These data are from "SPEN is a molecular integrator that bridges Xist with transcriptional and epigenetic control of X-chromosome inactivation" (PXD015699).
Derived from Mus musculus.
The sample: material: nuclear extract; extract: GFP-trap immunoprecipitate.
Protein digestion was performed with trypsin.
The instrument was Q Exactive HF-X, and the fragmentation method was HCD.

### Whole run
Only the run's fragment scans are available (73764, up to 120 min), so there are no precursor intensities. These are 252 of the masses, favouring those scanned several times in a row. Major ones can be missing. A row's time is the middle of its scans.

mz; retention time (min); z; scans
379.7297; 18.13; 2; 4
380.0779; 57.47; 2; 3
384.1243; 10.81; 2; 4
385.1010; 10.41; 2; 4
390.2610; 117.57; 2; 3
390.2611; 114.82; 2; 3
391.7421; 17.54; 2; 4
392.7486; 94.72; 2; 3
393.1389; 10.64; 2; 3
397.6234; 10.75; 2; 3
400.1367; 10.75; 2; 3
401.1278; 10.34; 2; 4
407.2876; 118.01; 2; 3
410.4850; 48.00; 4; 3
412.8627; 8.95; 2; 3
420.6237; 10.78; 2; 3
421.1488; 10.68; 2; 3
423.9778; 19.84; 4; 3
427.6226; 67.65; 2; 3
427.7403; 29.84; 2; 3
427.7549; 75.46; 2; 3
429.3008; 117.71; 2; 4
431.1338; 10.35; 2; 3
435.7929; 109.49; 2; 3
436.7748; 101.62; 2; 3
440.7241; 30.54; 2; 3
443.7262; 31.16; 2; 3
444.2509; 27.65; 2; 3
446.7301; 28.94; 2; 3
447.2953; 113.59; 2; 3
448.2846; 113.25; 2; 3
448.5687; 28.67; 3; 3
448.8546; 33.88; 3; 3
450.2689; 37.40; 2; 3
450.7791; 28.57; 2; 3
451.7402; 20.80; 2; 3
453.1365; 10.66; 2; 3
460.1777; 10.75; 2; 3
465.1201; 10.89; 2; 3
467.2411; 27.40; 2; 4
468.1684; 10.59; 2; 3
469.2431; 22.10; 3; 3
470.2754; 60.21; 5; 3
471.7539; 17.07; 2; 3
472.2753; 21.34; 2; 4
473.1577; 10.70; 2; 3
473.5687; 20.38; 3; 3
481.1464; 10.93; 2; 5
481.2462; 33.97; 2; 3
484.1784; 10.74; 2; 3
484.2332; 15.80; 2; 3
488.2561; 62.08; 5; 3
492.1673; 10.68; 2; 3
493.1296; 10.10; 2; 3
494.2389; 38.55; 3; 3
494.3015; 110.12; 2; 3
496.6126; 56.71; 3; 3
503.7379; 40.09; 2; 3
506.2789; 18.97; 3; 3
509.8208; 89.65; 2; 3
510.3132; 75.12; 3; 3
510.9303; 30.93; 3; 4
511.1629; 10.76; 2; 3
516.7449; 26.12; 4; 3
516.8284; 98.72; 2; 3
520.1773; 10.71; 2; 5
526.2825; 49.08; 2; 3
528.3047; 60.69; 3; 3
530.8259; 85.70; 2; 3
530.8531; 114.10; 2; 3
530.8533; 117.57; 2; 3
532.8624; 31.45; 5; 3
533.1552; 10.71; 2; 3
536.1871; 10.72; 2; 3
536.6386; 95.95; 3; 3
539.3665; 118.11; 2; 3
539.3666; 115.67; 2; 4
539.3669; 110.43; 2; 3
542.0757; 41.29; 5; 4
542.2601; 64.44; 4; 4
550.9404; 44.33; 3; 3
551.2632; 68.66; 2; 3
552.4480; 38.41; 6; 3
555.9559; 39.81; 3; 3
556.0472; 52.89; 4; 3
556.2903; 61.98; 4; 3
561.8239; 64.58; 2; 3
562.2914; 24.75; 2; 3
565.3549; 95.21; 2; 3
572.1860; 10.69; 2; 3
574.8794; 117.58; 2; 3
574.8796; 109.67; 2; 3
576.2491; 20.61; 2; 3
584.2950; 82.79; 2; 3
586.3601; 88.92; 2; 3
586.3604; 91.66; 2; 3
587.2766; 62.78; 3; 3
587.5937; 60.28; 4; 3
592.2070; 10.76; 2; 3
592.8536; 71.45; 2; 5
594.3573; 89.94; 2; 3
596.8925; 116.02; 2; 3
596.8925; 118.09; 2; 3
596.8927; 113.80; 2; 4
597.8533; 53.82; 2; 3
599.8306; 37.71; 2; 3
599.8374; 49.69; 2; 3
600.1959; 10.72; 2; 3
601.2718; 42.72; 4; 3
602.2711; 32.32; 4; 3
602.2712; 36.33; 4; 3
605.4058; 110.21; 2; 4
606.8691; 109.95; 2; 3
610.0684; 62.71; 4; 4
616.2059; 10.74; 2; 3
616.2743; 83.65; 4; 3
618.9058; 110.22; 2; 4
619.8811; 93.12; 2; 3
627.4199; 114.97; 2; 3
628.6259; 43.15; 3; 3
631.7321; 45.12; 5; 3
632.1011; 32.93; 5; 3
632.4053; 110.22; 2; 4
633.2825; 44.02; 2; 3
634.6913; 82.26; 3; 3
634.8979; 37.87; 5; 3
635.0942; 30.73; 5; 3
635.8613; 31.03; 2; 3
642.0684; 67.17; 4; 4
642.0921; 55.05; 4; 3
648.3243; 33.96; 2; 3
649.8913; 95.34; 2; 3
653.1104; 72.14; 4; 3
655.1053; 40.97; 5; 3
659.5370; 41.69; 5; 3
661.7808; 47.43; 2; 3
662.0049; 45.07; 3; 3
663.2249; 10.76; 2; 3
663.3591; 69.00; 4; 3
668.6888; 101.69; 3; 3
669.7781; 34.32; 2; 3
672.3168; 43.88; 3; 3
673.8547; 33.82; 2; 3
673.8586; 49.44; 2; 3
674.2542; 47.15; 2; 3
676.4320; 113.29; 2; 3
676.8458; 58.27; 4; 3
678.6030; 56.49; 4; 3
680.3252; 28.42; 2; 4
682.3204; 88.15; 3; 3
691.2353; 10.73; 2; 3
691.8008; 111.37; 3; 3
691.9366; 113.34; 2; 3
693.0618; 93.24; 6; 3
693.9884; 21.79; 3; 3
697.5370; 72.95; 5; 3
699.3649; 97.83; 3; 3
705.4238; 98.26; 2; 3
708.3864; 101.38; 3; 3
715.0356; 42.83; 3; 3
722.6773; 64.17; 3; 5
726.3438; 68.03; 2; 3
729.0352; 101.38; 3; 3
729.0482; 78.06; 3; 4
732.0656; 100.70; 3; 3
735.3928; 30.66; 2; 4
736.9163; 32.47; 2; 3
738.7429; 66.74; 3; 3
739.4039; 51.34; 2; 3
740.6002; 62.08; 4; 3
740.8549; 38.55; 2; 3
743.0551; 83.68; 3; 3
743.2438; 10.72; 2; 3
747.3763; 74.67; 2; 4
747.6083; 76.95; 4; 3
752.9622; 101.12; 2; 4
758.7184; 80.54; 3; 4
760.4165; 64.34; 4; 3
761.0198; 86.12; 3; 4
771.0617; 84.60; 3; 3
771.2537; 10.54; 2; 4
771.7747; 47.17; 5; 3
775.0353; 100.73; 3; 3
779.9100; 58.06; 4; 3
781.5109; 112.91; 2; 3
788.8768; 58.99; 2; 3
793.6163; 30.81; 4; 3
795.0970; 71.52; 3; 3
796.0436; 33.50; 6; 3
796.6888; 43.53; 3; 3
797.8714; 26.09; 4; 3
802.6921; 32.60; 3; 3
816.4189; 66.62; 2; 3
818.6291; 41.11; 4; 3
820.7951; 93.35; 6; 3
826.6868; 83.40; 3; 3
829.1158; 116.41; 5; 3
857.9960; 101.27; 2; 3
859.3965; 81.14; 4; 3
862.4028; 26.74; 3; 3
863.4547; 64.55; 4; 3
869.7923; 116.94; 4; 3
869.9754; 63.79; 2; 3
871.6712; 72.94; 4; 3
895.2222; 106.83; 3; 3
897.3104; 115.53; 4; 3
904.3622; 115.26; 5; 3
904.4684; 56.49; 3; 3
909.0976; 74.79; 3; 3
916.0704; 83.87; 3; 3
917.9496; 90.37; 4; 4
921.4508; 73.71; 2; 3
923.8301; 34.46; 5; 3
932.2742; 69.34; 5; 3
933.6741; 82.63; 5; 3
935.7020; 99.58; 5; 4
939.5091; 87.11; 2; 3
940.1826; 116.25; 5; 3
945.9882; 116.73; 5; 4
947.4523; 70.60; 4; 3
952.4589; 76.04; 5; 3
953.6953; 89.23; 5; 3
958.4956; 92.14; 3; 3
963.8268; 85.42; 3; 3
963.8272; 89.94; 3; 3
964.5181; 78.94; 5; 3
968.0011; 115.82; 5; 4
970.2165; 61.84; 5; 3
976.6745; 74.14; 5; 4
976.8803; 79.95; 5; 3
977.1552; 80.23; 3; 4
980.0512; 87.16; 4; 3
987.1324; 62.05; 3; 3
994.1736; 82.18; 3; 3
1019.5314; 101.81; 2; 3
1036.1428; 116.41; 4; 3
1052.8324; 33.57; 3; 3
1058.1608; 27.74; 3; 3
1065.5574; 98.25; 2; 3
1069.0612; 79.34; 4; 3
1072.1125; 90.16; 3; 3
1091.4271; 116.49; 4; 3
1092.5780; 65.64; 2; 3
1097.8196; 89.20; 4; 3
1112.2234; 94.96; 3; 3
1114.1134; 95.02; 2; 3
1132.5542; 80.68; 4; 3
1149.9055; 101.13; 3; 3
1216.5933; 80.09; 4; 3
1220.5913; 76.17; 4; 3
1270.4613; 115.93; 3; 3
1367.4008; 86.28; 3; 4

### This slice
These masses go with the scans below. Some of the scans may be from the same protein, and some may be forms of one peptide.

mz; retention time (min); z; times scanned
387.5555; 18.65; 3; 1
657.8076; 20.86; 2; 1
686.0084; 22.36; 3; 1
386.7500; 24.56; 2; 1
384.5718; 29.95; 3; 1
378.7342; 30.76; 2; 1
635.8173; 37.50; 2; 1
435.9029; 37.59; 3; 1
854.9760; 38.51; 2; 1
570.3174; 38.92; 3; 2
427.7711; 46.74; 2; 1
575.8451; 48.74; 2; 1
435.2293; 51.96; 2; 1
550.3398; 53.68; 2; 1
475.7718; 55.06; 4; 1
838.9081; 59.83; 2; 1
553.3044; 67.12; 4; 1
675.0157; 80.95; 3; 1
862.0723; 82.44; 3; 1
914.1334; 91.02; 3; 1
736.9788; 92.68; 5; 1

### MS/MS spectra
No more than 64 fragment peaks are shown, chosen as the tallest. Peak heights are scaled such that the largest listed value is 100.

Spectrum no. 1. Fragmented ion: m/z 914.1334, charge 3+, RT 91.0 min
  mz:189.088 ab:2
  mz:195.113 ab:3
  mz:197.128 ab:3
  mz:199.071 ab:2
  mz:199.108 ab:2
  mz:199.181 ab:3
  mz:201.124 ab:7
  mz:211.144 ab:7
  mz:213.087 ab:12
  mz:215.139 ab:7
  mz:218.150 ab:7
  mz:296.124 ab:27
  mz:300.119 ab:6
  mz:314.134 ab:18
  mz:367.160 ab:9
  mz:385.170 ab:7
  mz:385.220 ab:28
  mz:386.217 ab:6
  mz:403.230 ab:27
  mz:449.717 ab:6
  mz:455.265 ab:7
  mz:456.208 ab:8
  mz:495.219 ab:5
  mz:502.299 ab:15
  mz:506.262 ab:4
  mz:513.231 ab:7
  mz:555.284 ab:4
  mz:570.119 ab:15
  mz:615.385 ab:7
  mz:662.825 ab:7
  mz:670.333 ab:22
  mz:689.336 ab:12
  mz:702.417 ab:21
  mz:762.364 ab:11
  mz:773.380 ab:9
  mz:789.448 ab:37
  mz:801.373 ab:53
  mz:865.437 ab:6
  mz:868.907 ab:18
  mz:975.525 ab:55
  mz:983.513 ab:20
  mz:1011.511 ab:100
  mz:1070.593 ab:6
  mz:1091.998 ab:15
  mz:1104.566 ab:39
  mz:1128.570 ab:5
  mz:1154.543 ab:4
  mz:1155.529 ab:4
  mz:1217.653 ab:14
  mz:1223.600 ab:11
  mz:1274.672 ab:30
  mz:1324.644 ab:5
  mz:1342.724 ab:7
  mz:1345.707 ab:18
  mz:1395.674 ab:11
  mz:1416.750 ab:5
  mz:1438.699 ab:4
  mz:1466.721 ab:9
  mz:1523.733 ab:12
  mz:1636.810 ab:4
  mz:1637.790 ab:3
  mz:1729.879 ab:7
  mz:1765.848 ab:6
Identified fragments:
218.150	y2+
403.230	y4+
502.299	y5+
615.385	y6+
702.417	y7+
789.448	y8+
975.525	y9+
1104.566	y10+
1217.653	y11+
1274.672	y12+
1345.707	y13+
1416.750	y14+
1729.879	y17+
865.437	y17++
385.220	b3+
670.333	b6+
801.373	b7+
449.717	b8++
1011.511	b9+
506.262	b9++
1223.600	b11+
1324.644	b12+
662.825	b12++
1395.674	b13+
1466.721	b14+
1523.733	b15+
762.364	b15++
1636.810	b16+
1765.848	b17+
201.124	y2-NH3+
386.217	y8-H2O++
689.336	b13-H2O++
773.380	a7+
983.513	a9+
211.144	int. PL
213.087	int. DP
296.124	int. PDT-H2O
314.134	int. PDT
385.170	int. PDTA
456.208	int. PDTAA
513.231	int. PDTAAG
Candidate: RLDPGMMPLPDTAAGLEWSSLVNAAK
How sure: very high, 99%

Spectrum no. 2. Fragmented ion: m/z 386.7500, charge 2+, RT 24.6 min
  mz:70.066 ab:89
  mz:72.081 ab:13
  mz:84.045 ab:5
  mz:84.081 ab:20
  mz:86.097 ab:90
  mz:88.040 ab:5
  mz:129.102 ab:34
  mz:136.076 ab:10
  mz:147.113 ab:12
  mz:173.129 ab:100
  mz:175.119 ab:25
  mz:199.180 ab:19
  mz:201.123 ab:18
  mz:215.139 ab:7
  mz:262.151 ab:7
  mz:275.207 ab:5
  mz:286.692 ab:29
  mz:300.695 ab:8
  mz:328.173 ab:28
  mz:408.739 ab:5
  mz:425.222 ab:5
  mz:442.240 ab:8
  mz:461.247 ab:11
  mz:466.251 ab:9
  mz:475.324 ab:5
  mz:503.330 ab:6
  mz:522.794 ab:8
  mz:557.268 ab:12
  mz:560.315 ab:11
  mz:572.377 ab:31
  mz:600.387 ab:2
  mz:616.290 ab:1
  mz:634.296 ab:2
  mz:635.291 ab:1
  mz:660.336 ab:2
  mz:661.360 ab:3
Identified fragments:
147.113	y1+
275.207	y2+
475.324	y4+
572.377	y5+
286.692	y5++
201.123	b2+
129.102	y1-H2O+
173.129	a2+
70.066	imm. P
84.081	imm. K-NH3
86.097	imm. L/I
Candidate: SLPSLKK
How sure: very low, 35%

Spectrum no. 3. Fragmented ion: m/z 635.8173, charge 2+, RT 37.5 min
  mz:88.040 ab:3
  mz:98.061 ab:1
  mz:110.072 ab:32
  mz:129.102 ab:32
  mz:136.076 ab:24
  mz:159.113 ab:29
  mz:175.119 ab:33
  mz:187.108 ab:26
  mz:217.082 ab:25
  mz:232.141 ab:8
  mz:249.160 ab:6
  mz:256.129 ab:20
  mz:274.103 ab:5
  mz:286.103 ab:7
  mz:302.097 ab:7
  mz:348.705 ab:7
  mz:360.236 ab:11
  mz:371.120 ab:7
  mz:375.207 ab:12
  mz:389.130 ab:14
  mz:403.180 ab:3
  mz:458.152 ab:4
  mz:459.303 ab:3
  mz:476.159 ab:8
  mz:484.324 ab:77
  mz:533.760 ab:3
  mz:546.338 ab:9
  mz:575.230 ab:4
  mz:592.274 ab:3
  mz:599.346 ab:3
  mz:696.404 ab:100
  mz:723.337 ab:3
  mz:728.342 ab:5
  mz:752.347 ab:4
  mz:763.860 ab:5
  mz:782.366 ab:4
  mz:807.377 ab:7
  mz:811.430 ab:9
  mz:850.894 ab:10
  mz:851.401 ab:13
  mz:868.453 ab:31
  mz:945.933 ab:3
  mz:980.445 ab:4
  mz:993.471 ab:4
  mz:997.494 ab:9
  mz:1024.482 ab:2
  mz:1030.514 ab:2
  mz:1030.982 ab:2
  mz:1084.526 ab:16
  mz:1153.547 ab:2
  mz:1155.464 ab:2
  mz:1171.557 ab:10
Identified fragments:
175.119	y1+
484.324	y4+
599.346	y5+
696.404	y6+
348.705	y6++
811.430	y7+
868.453	y8+
997.494	y9+
1084.526	y10+
1171.557	y11+
187.108	b2+
403.180	b4+
575.230	b6+
533.760	y10-H2O++
1153.547	y11-H2O+
256.129	b3-H2O+
159.113	a2+
217.082	int. SE
274.103	int. SEG
302.097	int. EGD
389.130	int. SEGD
88.040	imm. D
Candidate: VSSEGDPDPVLR
How sure: very high, 99%

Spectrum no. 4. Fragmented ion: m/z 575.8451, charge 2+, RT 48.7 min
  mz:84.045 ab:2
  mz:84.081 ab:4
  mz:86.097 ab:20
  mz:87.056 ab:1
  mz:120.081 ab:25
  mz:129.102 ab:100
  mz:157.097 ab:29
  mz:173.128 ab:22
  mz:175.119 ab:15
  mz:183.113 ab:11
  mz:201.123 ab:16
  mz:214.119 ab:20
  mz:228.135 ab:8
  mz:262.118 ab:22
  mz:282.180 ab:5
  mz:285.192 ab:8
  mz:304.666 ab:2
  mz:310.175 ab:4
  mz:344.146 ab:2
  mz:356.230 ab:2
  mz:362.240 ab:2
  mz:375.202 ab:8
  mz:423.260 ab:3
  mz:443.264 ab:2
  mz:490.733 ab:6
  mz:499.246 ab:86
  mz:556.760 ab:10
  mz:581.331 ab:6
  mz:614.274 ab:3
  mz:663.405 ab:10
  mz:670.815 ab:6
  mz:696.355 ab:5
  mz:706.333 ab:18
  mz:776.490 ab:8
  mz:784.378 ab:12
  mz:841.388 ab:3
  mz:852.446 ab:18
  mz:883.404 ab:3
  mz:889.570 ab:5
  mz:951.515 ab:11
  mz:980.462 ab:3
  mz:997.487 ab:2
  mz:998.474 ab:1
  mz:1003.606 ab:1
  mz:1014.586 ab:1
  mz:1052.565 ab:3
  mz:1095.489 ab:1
Identified fragments:
362.240	y3+
663.405	y6+
776.490	y7+
889.570	y8+
1003.606	y9+
262.118	b2+
375.202	b3+
129.102	y1-H2O+
84.081	imm. K-NH3
86.097	imm. L/I
87.056	imm. N
120.081	imm. F
Candidate: FNLISLTSKK
How sure: very high, 99%

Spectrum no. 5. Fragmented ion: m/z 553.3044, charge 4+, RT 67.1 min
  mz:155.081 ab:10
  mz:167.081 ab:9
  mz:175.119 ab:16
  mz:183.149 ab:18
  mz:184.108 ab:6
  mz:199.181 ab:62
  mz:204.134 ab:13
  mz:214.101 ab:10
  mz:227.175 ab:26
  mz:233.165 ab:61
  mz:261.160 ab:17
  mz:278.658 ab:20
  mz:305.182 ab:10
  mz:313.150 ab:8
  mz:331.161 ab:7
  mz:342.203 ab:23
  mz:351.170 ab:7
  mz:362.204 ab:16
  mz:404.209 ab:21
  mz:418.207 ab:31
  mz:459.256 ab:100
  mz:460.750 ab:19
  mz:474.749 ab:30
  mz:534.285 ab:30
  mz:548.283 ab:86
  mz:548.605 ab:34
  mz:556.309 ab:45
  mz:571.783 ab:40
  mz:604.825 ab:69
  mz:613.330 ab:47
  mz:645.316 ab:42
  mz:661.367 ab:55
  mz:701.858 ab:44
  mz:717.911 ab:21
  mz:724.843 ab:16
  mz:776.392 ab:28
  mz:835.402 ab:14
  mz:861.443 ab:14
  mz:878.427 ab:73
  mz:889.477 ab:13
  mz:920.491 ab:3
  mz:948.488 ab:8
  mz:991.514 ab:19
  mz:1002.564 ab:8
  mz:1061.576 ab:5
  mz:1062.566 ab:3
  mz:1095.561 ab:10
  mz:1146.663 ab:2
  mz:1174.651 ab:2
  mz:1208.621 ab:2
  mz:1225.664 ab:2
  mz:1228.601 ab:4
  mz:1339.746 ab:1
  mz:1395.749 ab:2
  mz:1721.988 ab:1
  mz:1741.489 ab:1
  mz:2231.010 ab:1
Identified fragments:
204.134	y2+
305.182	y3+
362.204	y4+
459.256	y5+
556.309	y6+
278.658	y6++
613.330	y7+
776.392	y8+
889.477	y9+
1002.564	y10+
261.160	b2+
861.443	b7+
1095.561	b9+
548.283	b9++
604.825	b10++
661.367	b11++
717.911	b12++
233.165	a2+
155.081	int. GP
313.150	int. PGTG
Candidate: FISEDRLPHLLLYGPPGTGK
How sure: very high, 99%
Likely co-fragmented peptide: ILDILGETCK [z=2] - b2+ 227.175, b3+ 342.203, y3+ 351.170, y8+ 878.427, y9+ 991.514

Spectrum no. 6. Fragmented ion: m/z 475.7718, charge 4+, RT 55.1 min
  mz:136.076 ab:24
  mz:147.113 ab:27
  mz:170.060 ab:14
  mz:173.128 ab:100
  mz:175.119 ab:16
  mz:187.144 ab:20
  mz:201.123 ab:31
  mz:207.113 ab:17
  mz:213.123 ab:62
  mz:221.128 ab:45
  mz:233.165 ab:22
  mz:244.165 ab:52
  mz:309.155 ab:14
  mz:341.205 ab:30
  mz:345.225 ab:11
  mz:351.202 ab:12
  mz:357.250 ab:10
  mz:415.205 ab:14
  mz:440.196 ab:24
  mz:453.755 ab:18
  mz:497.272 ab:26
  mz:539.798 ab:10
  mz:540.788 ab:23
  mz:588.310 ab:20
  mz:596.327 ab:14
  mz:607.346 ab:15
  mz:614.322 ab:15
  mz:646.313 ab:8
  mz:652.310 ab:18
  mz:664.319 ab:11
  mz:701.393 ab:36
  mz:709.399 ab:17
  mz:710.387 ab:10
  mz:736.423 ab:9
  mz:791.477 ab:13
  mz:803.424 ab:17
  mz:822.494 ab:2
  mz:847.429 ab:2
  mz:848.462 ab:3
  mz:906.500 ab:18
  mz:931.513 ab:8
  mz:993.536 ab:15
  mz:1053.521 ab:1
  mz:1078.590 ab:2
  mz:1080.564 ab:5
Identified fragments:
147.113	y1+
244.165	y5++
803.424	y8+
931.513	y9+
1078.590	y10+
539.798	y10++
709.399	b7+
Candidate: GGLRDPLIFKNSDGLGIK
How sure: high, 90%

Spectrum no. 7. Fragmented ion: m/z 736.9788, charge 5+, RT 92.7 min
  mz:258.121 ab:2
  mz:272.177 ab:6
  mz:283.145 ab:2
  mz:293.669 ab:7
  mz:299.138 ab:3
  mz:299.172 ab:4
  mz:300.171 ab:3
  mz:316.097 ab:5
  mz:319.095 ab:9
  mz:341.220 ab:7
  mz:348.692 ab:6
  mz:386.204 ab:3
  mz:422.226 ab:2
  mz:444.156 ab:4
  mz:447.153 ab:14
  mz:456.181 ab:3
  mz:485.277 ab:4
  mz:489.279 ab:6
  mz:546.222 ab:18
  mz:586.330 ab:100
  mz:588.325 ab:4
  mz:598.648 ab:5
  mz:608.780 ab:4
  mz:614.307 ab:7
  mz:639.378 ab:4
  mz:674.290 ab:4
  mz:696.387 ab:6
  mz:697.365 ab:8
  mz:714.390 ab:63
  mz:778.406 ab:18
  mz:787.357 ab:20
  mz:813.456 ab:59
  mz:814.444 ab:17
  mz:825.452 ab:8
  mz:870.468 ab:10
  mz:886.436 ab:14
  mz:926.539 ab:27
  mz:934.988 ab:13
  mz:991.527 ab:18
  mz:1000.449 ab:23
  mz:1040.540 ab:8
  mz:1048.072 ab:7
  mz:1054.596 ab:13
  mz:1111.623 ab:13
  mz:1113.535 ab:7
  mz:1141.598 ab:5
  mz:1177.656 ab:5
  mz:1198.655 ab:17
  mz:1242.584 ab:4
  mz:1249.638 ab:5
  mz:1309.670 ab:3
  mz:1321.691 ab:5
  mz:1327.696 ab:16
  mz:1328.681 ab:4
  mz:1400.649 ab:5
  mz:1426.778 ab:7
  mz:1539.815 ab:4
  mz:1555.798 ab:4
Identified fragments:
1321.691	y11+
1555.798	y13+
778.406	y13++
870.468	y15++
934.988	y16++
991.527	y17++
1048.072	y18++
1000.449	b8+
1113.535	b9+
1242.584	b10+
1400.649	b12+
299.138	a2+
Candidate: YYMRDVTAIESAWLLELAPHFYQQGTHLSLK
How sure: high, 90%

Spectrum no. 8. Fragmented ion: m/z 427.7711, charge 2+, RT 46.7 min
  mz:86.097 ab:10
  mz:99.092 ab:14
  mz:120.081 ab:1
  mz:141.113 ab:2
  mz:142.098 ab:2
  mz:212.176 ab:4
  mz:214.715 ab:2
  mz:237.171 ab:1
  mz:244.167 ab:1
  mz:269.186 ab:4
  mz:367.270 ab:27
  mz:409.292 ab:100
Identified fragments: none made
Candidate: unassigned

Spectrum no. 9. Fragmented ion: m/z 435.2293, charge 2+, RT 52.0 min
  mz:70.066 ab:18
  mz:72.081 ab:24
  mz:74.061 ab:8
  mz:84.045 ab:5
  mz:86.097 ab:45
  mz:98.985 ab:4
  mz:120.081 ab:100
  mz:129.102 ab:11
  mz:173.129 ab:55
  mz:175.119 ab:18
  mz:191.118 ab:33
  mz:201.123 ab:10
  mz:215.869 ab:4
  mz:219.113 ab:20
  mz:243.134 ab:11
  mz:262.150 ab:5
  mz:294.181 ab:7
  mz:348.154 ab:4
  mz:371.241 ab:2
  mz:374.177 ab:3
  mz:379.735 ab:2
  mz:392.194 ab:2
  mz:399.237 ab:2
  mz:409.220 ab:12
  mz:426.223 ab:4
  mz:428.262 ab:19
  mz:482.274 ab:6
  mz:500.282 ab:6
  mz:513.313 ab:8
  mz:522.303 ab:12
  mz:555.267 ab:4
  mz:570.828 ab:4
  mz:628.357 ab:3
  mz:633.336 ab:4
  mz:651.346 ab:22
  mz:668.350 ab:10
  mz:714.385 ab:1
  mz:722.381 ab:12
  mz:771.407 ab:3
Identified fragments:
175.119	y1+
262.150	y2+
409.220	y3+
522.303	y4+
651.346	y5+
722.381	y6+
219.113	b2+
348.154	b3+
392.194	y3-NH3+
633.336	y5-H2O+
191.118	a2+
426.223	prec-H2O++
243.134	int. EL
84.045	imm. E-H2O
86.097	imm. L/I
120.081	imm. F
Candidate: FAELFSR
How sure: very high, 99%

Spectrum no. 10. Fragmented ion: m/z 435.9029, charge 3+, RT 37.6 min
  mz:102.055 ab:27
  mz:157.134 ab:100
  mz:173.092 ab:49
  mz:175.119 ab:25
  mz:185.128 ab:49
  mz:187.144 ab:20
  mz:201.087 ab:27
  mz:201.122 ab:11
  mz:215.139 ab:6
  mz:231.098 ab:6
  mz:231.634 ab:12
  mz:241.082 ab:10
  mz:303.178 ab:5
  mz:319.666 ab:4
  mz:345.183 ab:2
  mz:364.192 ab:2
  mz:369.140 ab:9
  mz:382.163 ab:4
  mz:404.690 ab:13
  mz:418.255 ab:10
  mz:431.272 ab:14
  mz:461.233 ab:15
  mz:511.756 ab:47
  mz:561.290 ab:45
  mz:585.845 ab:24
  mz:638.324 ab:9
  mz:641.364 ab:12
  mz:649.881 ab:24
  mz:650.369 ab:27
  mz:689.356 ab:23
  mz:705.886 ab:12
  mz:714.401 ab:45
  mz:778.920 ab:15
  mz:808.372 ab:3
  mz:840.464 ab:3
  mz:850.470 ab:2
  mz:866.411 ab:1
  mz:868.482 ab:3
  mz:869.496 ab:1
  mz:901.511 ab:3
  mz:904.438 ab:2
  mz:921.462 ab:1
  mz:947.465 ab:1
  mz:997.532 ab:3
Identified fragments:
175.119	y1+
231.634	y3++
808.372	y7+
404.690	y7++
921.462	y8+
461.233	y8++
511.756	y9++
561.290	y10++
185.128	b2+
904.438	y8-NH3+
157.134	a2+
187.144	int. TL-CO
201.122	int. VT
215.139	int. TL
Candidate: ALVTLSSGDMRR
How sure: very high, 99%

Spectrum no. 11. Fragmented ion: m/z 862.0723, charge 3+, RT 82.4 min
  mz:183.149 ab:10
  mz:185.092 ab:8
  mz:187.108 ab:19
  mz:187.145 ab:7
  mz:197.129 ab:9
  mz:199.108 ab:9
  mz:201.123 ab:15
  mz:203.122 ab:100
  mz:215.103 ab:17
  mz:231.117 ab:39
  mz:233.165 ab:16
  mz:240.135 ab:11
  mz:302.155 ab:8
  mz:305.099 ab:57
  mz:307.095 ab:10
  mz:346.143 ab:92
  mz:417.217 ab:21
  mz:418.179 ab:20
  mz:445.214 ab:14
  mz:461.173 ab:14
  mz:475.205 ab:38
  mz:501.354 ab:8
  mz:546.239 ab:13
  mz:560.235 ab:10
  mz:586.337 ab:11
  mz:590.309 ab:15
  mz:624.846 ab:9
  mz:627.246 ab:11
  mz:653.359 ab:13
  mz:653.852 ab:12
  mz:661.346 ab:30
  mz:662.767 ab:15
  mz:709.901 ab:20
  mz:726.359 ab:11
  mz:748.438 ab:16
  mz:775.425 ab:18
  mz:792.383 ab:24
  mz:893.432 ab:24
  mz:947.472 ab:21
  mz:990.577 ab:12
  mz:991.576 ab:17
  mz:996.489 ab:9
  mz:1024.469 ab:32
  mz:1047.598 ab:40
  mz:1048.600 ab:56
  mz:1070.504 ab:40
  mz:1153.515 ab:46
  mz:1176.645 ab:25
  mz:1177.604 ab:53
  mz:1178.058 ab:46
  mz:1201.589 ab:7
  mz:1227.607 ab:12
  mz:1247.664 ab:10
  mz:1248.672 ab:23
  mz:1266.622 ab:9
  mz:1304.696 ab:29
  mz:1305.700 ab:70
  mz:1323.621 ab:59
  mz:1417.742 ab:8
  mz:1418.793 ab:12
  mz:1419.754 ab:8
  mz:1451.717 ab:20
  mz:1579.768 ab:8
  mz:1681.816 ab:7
Identified fragments:
590.309	y4+
661.346	y5+
792.383	y6+
893.432	y7+
1024.469	y8+
1153.515	y9+
1323.621	y11+
1451.717	y12+
726.359	y12++
1579.768	y13+
947.472	y16++
1070.504	y18++
231.117	b2+
346.143	b3+
445.214	b4+
203.122	a2+
417.217	a4+
187.108	int. VD-CO
215.103	int. VD
461.173	int. DVMD
Candidate: MVDVMDVNTQKGIEMTMAQWTR
How sure: very high, 99%

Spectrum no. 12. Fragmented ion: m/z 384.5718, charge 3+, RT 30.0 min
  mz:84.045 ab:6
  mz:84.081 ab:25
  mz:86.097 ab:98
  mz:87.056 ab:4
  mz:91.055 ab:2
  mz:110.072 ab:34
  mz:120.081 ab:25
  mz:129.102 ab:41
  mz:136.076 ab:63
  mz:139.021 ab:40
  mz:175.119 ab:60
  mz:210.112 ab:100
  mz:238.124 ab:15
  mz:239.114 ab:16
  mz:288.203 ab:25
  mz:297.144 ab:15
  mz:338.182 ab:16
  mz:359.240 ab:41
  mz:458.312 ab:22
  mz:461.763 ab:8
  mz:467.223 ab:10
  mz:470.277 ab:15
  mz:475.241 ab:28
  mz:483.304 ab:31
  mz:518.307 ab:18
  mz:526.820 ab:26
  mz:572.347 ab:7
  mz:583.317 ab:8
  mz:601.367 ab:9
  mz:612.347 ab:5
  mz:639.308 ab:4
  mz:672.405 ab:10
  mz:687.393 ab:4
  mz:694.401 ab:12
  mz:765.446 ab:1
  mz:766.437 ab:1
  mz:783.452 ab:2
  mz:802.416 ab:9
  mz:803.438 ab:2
Identified fragments:
175.119	y1+
288.203	y2+
359.240	y3+
458.312	y4+
572.347	y5+
783.452	y7+
470.277	y8++
526.820	y9++
483.304	b4+
694.401	b6+
461.763	y8-NH3++
518.307	y9-NH3++
86.097	imm. L/I
87.056	imm. N
Candidate: VLRNPNVALR
How sure: very high, 99%
Likely co-fragmented peptide: THIDVIHYR [z=3] - b2+ 239.114, y2+ 338.182, b4+ 467.223, y3+ 475.241, y5+ 687.393, y6+ 802.416

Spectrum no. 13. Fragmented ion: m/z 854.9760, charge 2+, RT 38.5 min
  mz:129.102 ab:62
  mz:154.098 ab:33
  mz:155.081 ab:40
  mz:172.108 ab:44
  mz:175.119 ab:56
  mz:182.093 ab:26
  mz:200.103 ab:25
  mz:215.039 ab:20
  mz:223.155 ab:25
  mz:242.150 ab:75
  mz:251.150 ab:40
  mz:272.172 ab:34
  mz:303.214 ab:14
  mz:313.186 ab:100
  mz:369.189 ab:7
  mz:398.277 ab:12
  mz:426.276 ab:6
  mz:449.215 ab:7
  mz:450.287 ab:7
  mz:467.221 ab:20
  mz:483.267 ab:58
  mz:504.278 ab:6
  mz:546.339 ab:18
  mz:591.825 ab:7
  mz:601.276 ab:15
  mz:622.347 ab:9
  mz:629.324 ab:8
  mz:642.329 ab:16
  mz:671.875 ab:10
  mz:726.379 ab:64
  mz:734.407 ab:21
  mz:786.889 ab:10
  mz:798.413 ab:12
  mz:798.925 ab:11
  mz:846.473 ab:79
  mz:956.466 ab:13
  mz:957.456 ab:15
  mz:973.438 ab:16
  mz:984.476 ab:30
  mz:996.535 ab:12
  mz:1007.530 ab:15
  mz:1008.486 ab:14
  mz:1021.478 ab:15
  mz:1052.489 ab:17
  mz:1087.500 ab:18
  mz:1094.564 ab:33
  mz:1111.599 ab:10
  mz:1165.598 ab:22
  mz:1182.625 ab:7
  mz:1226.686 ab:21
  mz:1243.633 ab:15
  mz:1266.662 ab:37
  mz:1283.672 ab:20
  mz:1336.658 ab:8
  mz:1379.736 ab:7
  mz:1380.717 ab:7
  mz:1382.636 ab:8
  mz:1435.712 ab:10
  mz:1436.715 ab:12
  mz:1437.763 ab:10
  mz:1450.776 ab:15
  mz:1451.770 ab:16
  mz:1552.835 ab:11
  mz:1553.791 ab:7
Identified fragments:
175.119	y1+
272.172	y2+
483.267	y4+
1111.599	y10+
1182.625	y11+
591.825	y11++
1283.672	y12+
734.407	y14++
242.150	b2+
313.186	b3+
426.276	b4+
1226.686	b12+
1437.763	b14+
369.189	y3-NH3+
622.347	y5-NH3+
1007.530	y9-NH3+
504.278	y9-NH3++
1094.564	y10-NH3+
1165.598	y11-NH3+
1266.662	y12-NH3+
1379.736	y13-NH3+
1450.776	y14-NH3+
398.277	a4+
846.473	prec-NH3++
172.108	int. QA-CO
200.103	int. QA
1451.770	y14-NH3+ M+1
Candidate: LQAITASSANLRPNPR
How sure: very high, 99%

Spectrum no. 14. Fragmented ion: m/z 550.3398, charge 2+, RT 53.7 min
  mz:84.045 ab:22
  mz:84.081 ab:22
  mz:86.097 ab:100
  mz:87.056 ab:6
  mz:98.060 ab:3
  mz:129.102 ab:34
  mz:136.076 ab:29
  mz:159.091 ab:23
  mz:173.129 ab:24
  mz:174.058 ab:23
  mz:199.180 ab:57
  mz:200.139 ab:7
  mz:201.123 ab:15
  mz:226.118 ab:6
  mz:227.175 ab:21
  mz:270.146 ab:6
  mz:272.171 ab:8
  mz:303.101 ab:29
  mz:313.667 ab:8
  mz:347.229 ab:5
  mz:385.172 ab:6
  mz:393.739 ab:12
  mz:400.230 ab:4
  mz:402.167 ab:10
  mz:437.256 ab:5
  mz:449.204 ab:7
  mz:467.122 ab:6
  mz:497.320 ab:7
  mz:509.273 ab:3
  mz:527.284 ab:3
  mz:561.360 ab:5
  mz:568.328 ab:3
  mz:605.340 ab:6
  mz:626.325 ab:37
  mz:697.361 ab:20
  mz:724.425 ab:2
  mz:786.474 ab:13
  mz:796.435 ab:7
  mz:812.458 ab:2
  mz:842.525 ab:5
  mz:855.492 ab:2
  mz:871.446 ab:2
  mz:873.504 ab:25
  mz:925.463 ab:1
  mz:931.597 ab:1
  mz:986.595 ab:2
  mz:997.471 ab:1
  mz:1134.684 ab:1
Identified fragments:
347.229	y3+
561.360	y5+
786.474	y7+
393.739	y7++
873.504	y8+
437.256	y8++
986.595	y9+
227.175	b2+
129.102	y1-H2O+
855.492	y8-H2O+
199.180	a2+
527.284	int. PQTLS
84.045	imm. Q-NH3
84.081	imm. K-NH3
86.097	imm. L/I
Candidate: LISPQTLSIK
How sure: very high, 99%

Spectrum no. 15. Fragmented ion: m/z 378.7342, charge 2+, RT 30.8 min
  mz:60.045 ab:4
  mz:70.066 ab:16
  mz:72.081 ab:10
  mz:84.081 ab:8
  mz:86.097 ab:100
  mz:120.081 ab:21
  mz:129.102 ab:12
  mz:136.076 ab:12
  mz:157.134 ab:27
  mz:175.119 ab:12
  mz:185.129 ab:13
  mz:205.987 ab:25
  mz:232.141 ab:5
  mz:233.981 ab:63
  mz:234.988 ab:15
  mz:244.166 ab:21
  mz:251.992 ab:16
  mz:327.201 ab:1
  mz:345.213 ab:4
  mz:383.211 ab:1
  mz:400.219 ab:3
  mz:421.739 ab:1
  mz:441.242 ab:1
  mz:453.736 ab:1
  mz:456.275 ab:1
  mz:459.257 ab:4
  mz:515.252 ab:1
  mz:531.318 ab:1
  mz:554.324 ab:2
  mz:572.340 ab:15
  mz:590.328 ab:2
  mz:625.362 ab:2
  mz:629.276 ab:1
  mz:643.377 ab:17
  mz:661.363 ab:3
Identified fragments:
244.166	y2+
345.213	y3+
459.257	y4+
572.340	y5+
643.377	y6+
185.129	b2+
129.102	y1-H2O+
327.201	y3-H2O+
441.242	y4-H2O+
554.324	y5-H2O+
625.362	y6-H2O+
157.134	a2+
400.219	int. ALNT
70.066	imm. P
84.081	imm. K-NH3
86.097	imm. L/I
Candidate: LALNTPK
How sure: very high, 99%

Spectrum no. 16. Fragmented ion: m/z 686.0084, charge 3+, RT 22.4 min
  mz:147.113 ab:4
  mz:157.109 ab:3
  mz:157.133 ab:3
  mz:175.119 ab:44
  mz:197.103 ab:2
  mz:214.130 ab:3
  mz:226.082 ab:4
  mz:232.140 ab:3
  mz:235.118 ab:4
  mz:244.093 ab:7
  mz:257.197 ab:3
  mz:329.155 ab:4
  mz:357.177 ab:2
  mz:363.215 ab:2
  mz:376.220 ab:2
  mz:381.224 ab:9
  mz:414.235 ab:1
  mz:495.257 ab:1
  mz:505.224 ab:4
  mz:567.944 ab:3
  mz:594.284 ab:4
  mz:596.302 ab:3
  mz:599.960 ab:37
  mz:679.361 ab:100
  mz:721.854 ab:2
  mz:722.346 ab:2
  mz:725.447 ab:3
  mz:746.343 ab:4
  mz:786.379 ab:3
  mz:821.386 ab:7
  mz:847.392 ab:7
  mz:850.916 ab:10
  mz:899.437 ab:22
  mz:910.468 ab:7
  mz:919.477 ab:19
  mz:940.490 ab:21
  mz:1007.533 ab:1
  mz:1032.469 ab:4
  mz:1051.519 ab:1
Identified fragments:
147.113	y1+
381.224	y3+
746.343	y6+
847.392	y7+
1032.469	y9+
721.854	y13++
786.379	y14++
244.093	b2+
357.177	b3+
363.215	y3-H2O+
226.082	b2-H2O+
596.302	b5-H2O+
Candidate: ENLKEKGPQNATDSYPHK
How sure: high, 90%

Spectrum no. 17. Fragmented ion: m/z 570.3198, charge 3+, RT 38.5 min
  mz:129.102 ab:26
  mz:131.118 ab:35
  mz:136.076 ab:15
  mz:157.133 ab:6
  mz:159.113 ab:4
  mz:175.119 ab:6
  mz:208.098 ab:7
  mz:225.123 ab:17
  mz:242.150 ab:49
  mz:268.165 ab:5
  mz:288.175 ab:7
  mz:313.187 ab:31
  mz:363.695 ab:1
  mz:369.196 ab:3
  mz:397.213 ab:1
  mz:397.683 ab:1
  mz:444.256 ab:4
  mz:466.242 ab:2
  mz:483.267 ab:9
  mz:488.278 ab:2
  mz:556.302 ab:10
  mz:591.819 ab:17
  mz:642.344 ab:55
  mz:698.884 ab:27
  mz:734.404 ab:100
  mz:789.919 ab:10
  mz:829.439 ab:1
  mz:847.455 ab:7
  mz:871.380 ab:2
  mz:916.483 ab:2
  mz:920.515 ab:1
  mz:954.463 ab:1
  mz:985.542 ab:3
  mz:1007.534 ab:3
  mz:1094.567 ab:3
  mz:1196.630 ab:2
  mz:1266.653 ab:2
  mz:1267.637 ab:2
Same neutral mass as scan 13, at another charge and at about the same time. Recurring here: scan 13's b2+, b3+, y1+, y4+, y11++ and y14++.
Identified fragments:
175.119	y1+
483.267	y4+
556.302	y10++
591.819	y11++
642.344	y12++
698.884	y13++
734.404	y14++
242.150	b2+
313.187	b3+
466.242	y4-NH3+
1007.534	y9-NH3+
1094.567	y10-NH3+
1266.653	y12-NH3+
789.919	y15-NH3++
225.123	b2-NH3+
Candidate: LQAITASSANLRPNPR
How sure: high, 90%

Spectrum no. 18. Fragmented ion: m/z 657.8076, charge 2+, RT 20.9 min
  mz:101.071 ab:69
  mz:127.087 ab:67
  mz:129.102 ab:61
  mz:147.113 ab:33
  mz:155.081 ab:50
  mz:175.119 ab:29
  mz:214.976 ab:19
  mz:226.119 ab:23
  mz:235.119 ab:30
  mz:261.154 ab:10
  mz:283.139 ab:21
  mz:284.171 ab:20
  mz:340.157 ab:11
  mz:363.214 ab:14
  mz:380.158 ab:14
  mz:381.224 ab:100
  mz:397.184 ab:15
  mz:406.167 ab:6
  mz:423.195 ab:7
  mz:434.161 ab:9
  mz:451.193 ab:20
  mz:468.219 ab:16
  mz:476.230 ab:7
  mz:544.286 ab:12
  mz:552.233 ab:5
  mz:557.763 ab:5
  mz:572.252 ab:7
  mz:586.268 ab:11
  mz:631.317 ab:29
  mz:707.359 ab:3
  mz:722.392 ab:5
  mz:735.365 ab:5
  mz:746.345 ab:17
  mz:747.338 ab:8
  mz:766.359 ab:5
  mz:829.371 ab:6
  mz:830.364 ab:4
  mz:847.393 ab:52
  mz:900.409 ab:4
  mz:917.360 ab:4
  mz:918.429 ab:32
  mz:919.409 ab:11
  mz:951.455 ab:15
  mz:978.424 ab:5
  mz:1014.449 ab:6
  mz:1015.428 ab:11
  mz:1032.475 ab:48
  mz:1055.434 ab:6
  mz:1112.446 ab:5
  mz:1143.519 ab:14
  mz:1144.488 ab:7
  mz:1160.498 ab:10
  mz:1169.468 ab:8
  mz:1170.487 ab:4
Relative to scan 16, the neutral mass is about 741.40 Da lighter. Shared peaks include that scan's y1+, y3+, y6+, y7+ and y9+.
Identified fragments:
147.113	y1+
284.171	y2+
381.224	y3+
544.286	y4+
631.317	y5+
746.345	y6+
847.393	y7+
918.429	y8+
1032.475	y9+
155.081	b2+
283.139	b3+
397.184	b4+
468.219	b5+
129.102	y1-H2O+
363.214	y3-H2O+
830.364	y7-NH3+
572.252	y10-NH3++
380.158	b4-NH3+
451.193	b5-NH3+
917.360	b9-NH3+
127.087	a2+
226.119	int. PQ
235.119	int. PH
101.071	imm. Q
Candidate: GPQNATDSYPHK
How sure: very high, 99%

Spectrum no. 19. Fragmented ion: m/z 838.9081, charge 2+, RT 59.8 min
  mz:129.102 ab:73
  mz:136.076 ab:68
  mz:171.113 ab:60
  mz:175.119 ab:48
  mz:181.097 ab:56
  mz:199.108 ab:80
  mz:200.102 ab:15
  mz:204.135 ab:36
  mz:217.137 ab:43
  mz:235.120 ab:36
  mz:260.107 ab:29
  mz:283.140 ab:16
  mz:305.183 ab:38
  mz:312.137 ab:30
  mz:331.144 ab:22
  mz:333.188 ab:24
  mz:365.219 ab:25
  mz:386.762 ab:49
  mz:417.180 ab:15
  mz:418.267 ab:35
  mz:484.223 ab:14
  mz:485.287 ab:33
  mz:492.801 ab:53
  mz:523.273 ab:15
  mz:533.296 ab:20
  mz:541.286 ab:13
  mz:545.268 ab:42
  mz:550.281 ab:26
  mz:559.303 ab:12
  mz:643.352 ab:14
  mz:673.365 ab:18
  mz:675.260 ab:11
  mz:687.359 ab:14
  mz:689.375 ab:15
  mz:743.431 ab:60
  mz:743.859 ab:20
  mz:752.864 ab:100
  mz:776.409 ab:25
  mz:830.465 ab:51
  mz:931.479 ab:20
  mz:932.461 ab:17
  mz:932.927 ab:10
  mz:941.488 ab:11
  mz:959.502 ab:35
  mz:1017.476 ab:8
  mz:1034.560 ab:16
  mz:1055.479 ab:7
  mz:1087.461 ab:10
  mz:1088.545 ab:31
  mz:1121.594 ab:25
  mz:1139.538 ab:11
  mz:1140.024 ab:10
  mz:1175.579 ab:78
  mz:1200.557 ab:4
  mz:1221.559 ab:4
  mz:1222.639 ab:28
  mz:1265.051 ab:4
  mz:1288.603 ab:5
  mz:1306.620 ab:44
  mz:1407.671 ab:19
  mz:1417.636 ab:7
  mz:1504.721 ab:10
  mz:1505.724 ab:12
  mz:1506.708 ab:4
Identified fragments:
204.135	y2+
305.183	y3+
418.267	y4+
533.296	y5+
743.431	y7+
830.465	y8+
959.502	y9+
1088.545	y10+
1175.579	y11+
1306.620	y12+
1407.671	y13+
1504.721	y14+
752.864	y14++
129.102	y1-H2O+
941.488	y9-H2O+
1288.603	y12-H2O+
743.859	y14-H2O++
484.223	b5-H2O+
417.180	int. PTMS
1505.724	y14+ M+1
Candidate: ATPTMSEESPLDLTGK
How sure: very high, 99%

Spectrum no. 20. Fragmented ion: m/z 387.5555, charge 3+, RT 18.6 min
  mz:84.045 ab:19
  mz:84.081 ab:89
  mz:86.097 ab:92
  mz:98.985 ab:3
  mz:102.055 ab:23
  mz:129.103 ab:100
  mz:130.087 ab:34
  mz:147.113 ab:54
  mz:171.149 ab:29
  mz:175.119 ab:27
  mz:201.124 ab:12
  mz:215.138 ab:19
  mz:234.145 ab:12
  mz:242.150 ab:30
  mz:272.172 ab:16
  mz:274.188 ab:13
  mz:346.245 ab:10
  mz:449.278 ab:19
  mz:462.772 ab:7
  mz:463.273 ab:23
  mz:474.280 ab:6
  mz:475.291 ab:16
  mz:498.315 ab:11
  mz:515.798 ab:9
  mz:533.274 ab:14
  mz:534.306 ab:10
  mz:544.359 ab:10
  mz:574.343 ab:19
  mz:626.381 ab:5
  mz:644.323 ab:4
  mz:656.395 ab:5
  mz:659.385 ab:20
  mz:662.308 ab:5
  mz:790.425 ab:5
Identified fragments:
147.113	y1+
346.245	y3+
475.291	y4+
790.425	y7+
129.103	y1-H2O+
130.087	y1-NH3+
201.124	y2-NH3+
84.045	imm. E-H2O
84.081	imm. K-NH3
86.097	imm. L/I
102.055	imm. E
Candidate: KELSEVEKAK
How sure: high, 90%

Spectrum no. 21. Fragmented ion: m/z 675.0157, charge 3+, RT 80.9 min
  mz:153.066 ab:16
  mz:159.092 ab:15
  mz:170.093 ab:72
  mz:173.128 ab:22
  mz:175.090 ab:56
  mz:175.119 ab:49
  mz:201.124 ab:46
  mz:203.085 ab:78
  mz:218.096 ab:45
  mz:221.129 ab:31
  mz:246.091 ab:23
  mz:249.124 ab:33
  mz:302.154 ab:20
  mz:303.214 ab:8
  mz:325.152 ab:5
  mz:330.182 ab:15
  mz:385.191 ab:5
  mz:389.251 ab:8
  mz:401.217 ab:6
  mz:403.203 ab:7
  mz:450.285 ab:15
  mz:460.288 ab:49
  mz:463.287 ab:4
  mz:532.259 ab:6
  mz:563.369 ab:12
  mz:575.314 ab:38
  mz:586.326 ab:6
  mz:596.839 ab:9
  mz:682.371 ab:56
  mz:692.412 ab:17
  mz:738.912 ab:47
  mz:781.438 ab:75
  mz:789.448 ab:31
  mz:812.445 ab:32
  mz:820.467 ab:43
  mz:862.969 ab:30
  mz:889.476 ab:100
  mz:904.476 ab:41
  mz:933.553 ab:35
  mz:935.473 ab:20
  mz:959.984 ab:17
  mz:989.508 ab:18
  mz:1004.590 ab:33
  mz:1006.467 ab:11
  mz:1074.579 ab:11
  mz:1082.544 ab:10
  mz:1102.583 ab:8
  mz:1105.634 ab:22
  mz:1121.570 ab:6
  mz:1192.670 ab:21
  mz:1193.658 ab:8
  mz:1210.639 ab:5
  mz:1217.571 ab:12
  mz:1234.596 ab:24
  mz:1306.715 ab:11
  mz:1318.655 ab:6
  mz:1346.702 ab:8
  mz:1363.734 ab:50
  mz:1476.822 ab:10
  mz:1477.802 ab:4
Identified fragments:
175.119	y1+
389.251	y3+
460.288	y4+
575.314	y5+
789.448	y7+
904.476	y8+
1074.579	y10+
781.438	y14++
889.476	y16++
246.091	b2+
1234.596	b11+
1217.571	b11-NH3+
218.096	a2+
Candidate: NMTDFRLAGLDITDATLR
How sure: very high, 99%

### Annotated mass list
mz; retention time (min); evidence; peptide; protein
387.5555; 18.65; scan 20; KELSEVEKAK; Kdm2a
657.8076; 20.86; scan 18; GPQNATDSYPHK; Plrg1
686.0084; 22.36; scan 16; ENLKEKGPQNATDSYPHK; Plrg1
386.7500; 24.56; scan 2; SLPSLKK (only a guess); Kdm2a, if the peptide is right
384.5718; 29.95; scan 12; VLRNPNVALR; Iqgap3
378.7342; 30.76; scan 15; LALNTPK; Sipa1l3
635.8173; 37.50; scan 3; VSSEGDPDPVLR; Dhx35
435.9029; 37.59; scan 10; ALVTLSSGDMRR; Rfc5
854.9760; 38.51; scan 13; LQAITASSANLRPNPR; Kdm2a
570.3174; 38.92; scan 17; LQAITASSANLRPNPR; Kdm2a
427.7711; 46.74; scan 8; not assigned; -
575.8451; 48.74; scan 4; FNLISLTSKK; Sipa1l3
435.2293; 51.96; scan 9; FAELFSR; Sipa1l3
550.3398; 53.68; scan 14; LISPQTLSIK; Setx
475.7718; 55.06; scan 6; GGLRDPLIFKNSDGLGIK; Kdm2a
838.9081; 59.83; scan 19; ATPTMSEESPLDLTGK; Sipa1l3
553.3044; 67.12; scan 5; FISEDRLPHLLLYGPPGTGK; Rfc5
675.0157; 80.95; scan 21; NMTDFRLAGLDITDATLR; Kdm2a
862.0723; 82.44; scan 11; MVDVMDVNTQKGIEMTMAQWTR; Kdm2a
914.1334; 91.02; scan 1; RLDPGMMPLPDTAAGLEWSSLVNAAK; Sipa1l3
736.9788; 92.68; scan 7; YYMRDVTAIESAWLLELAPHFYQQGTHLSLK; Dhx35

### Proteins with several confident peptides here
- Scans 1, 4, 9, 15 and 19: 5 peptides of Signal-induced proliferation-associated 1-like protein 3 (Sipa1l3, G3X9J0). These scans cover residues 594-600, 838-847, 1628-1653, 1697-1712 and 1765-1771 of its 1776 residues.
- Scans 3 and 7: 2 peptides of Probable ATP-dependent RNA helicase DHX35 (Dhx35, A2ACQ1). These scans cover residues 597-608 and 664-694 of its 703 residues.
- Scans 5 and 10: 2 peptides of Replication factor C subunit 5 (Rfc5, Q9D0F6). These scans cover residues 46-65 and 203-214 of its 339 residues.
- Scans 6, 11, 13, 17, 20 and 21: 5 peptides of Lysine-specific demethylase 2A (Kdm2a, P59997). These scans cover residues 70-87, 107-128, 784-793, 819-834 and 1039-1056 of its 1161 residues. Scan 2 may belong here too.
- Scans 16 and 18: 2 peptides of Pleiotropic regulator 1 (Plrg1, Q922V4). These scans cover residues 63-80 of its 513 residues.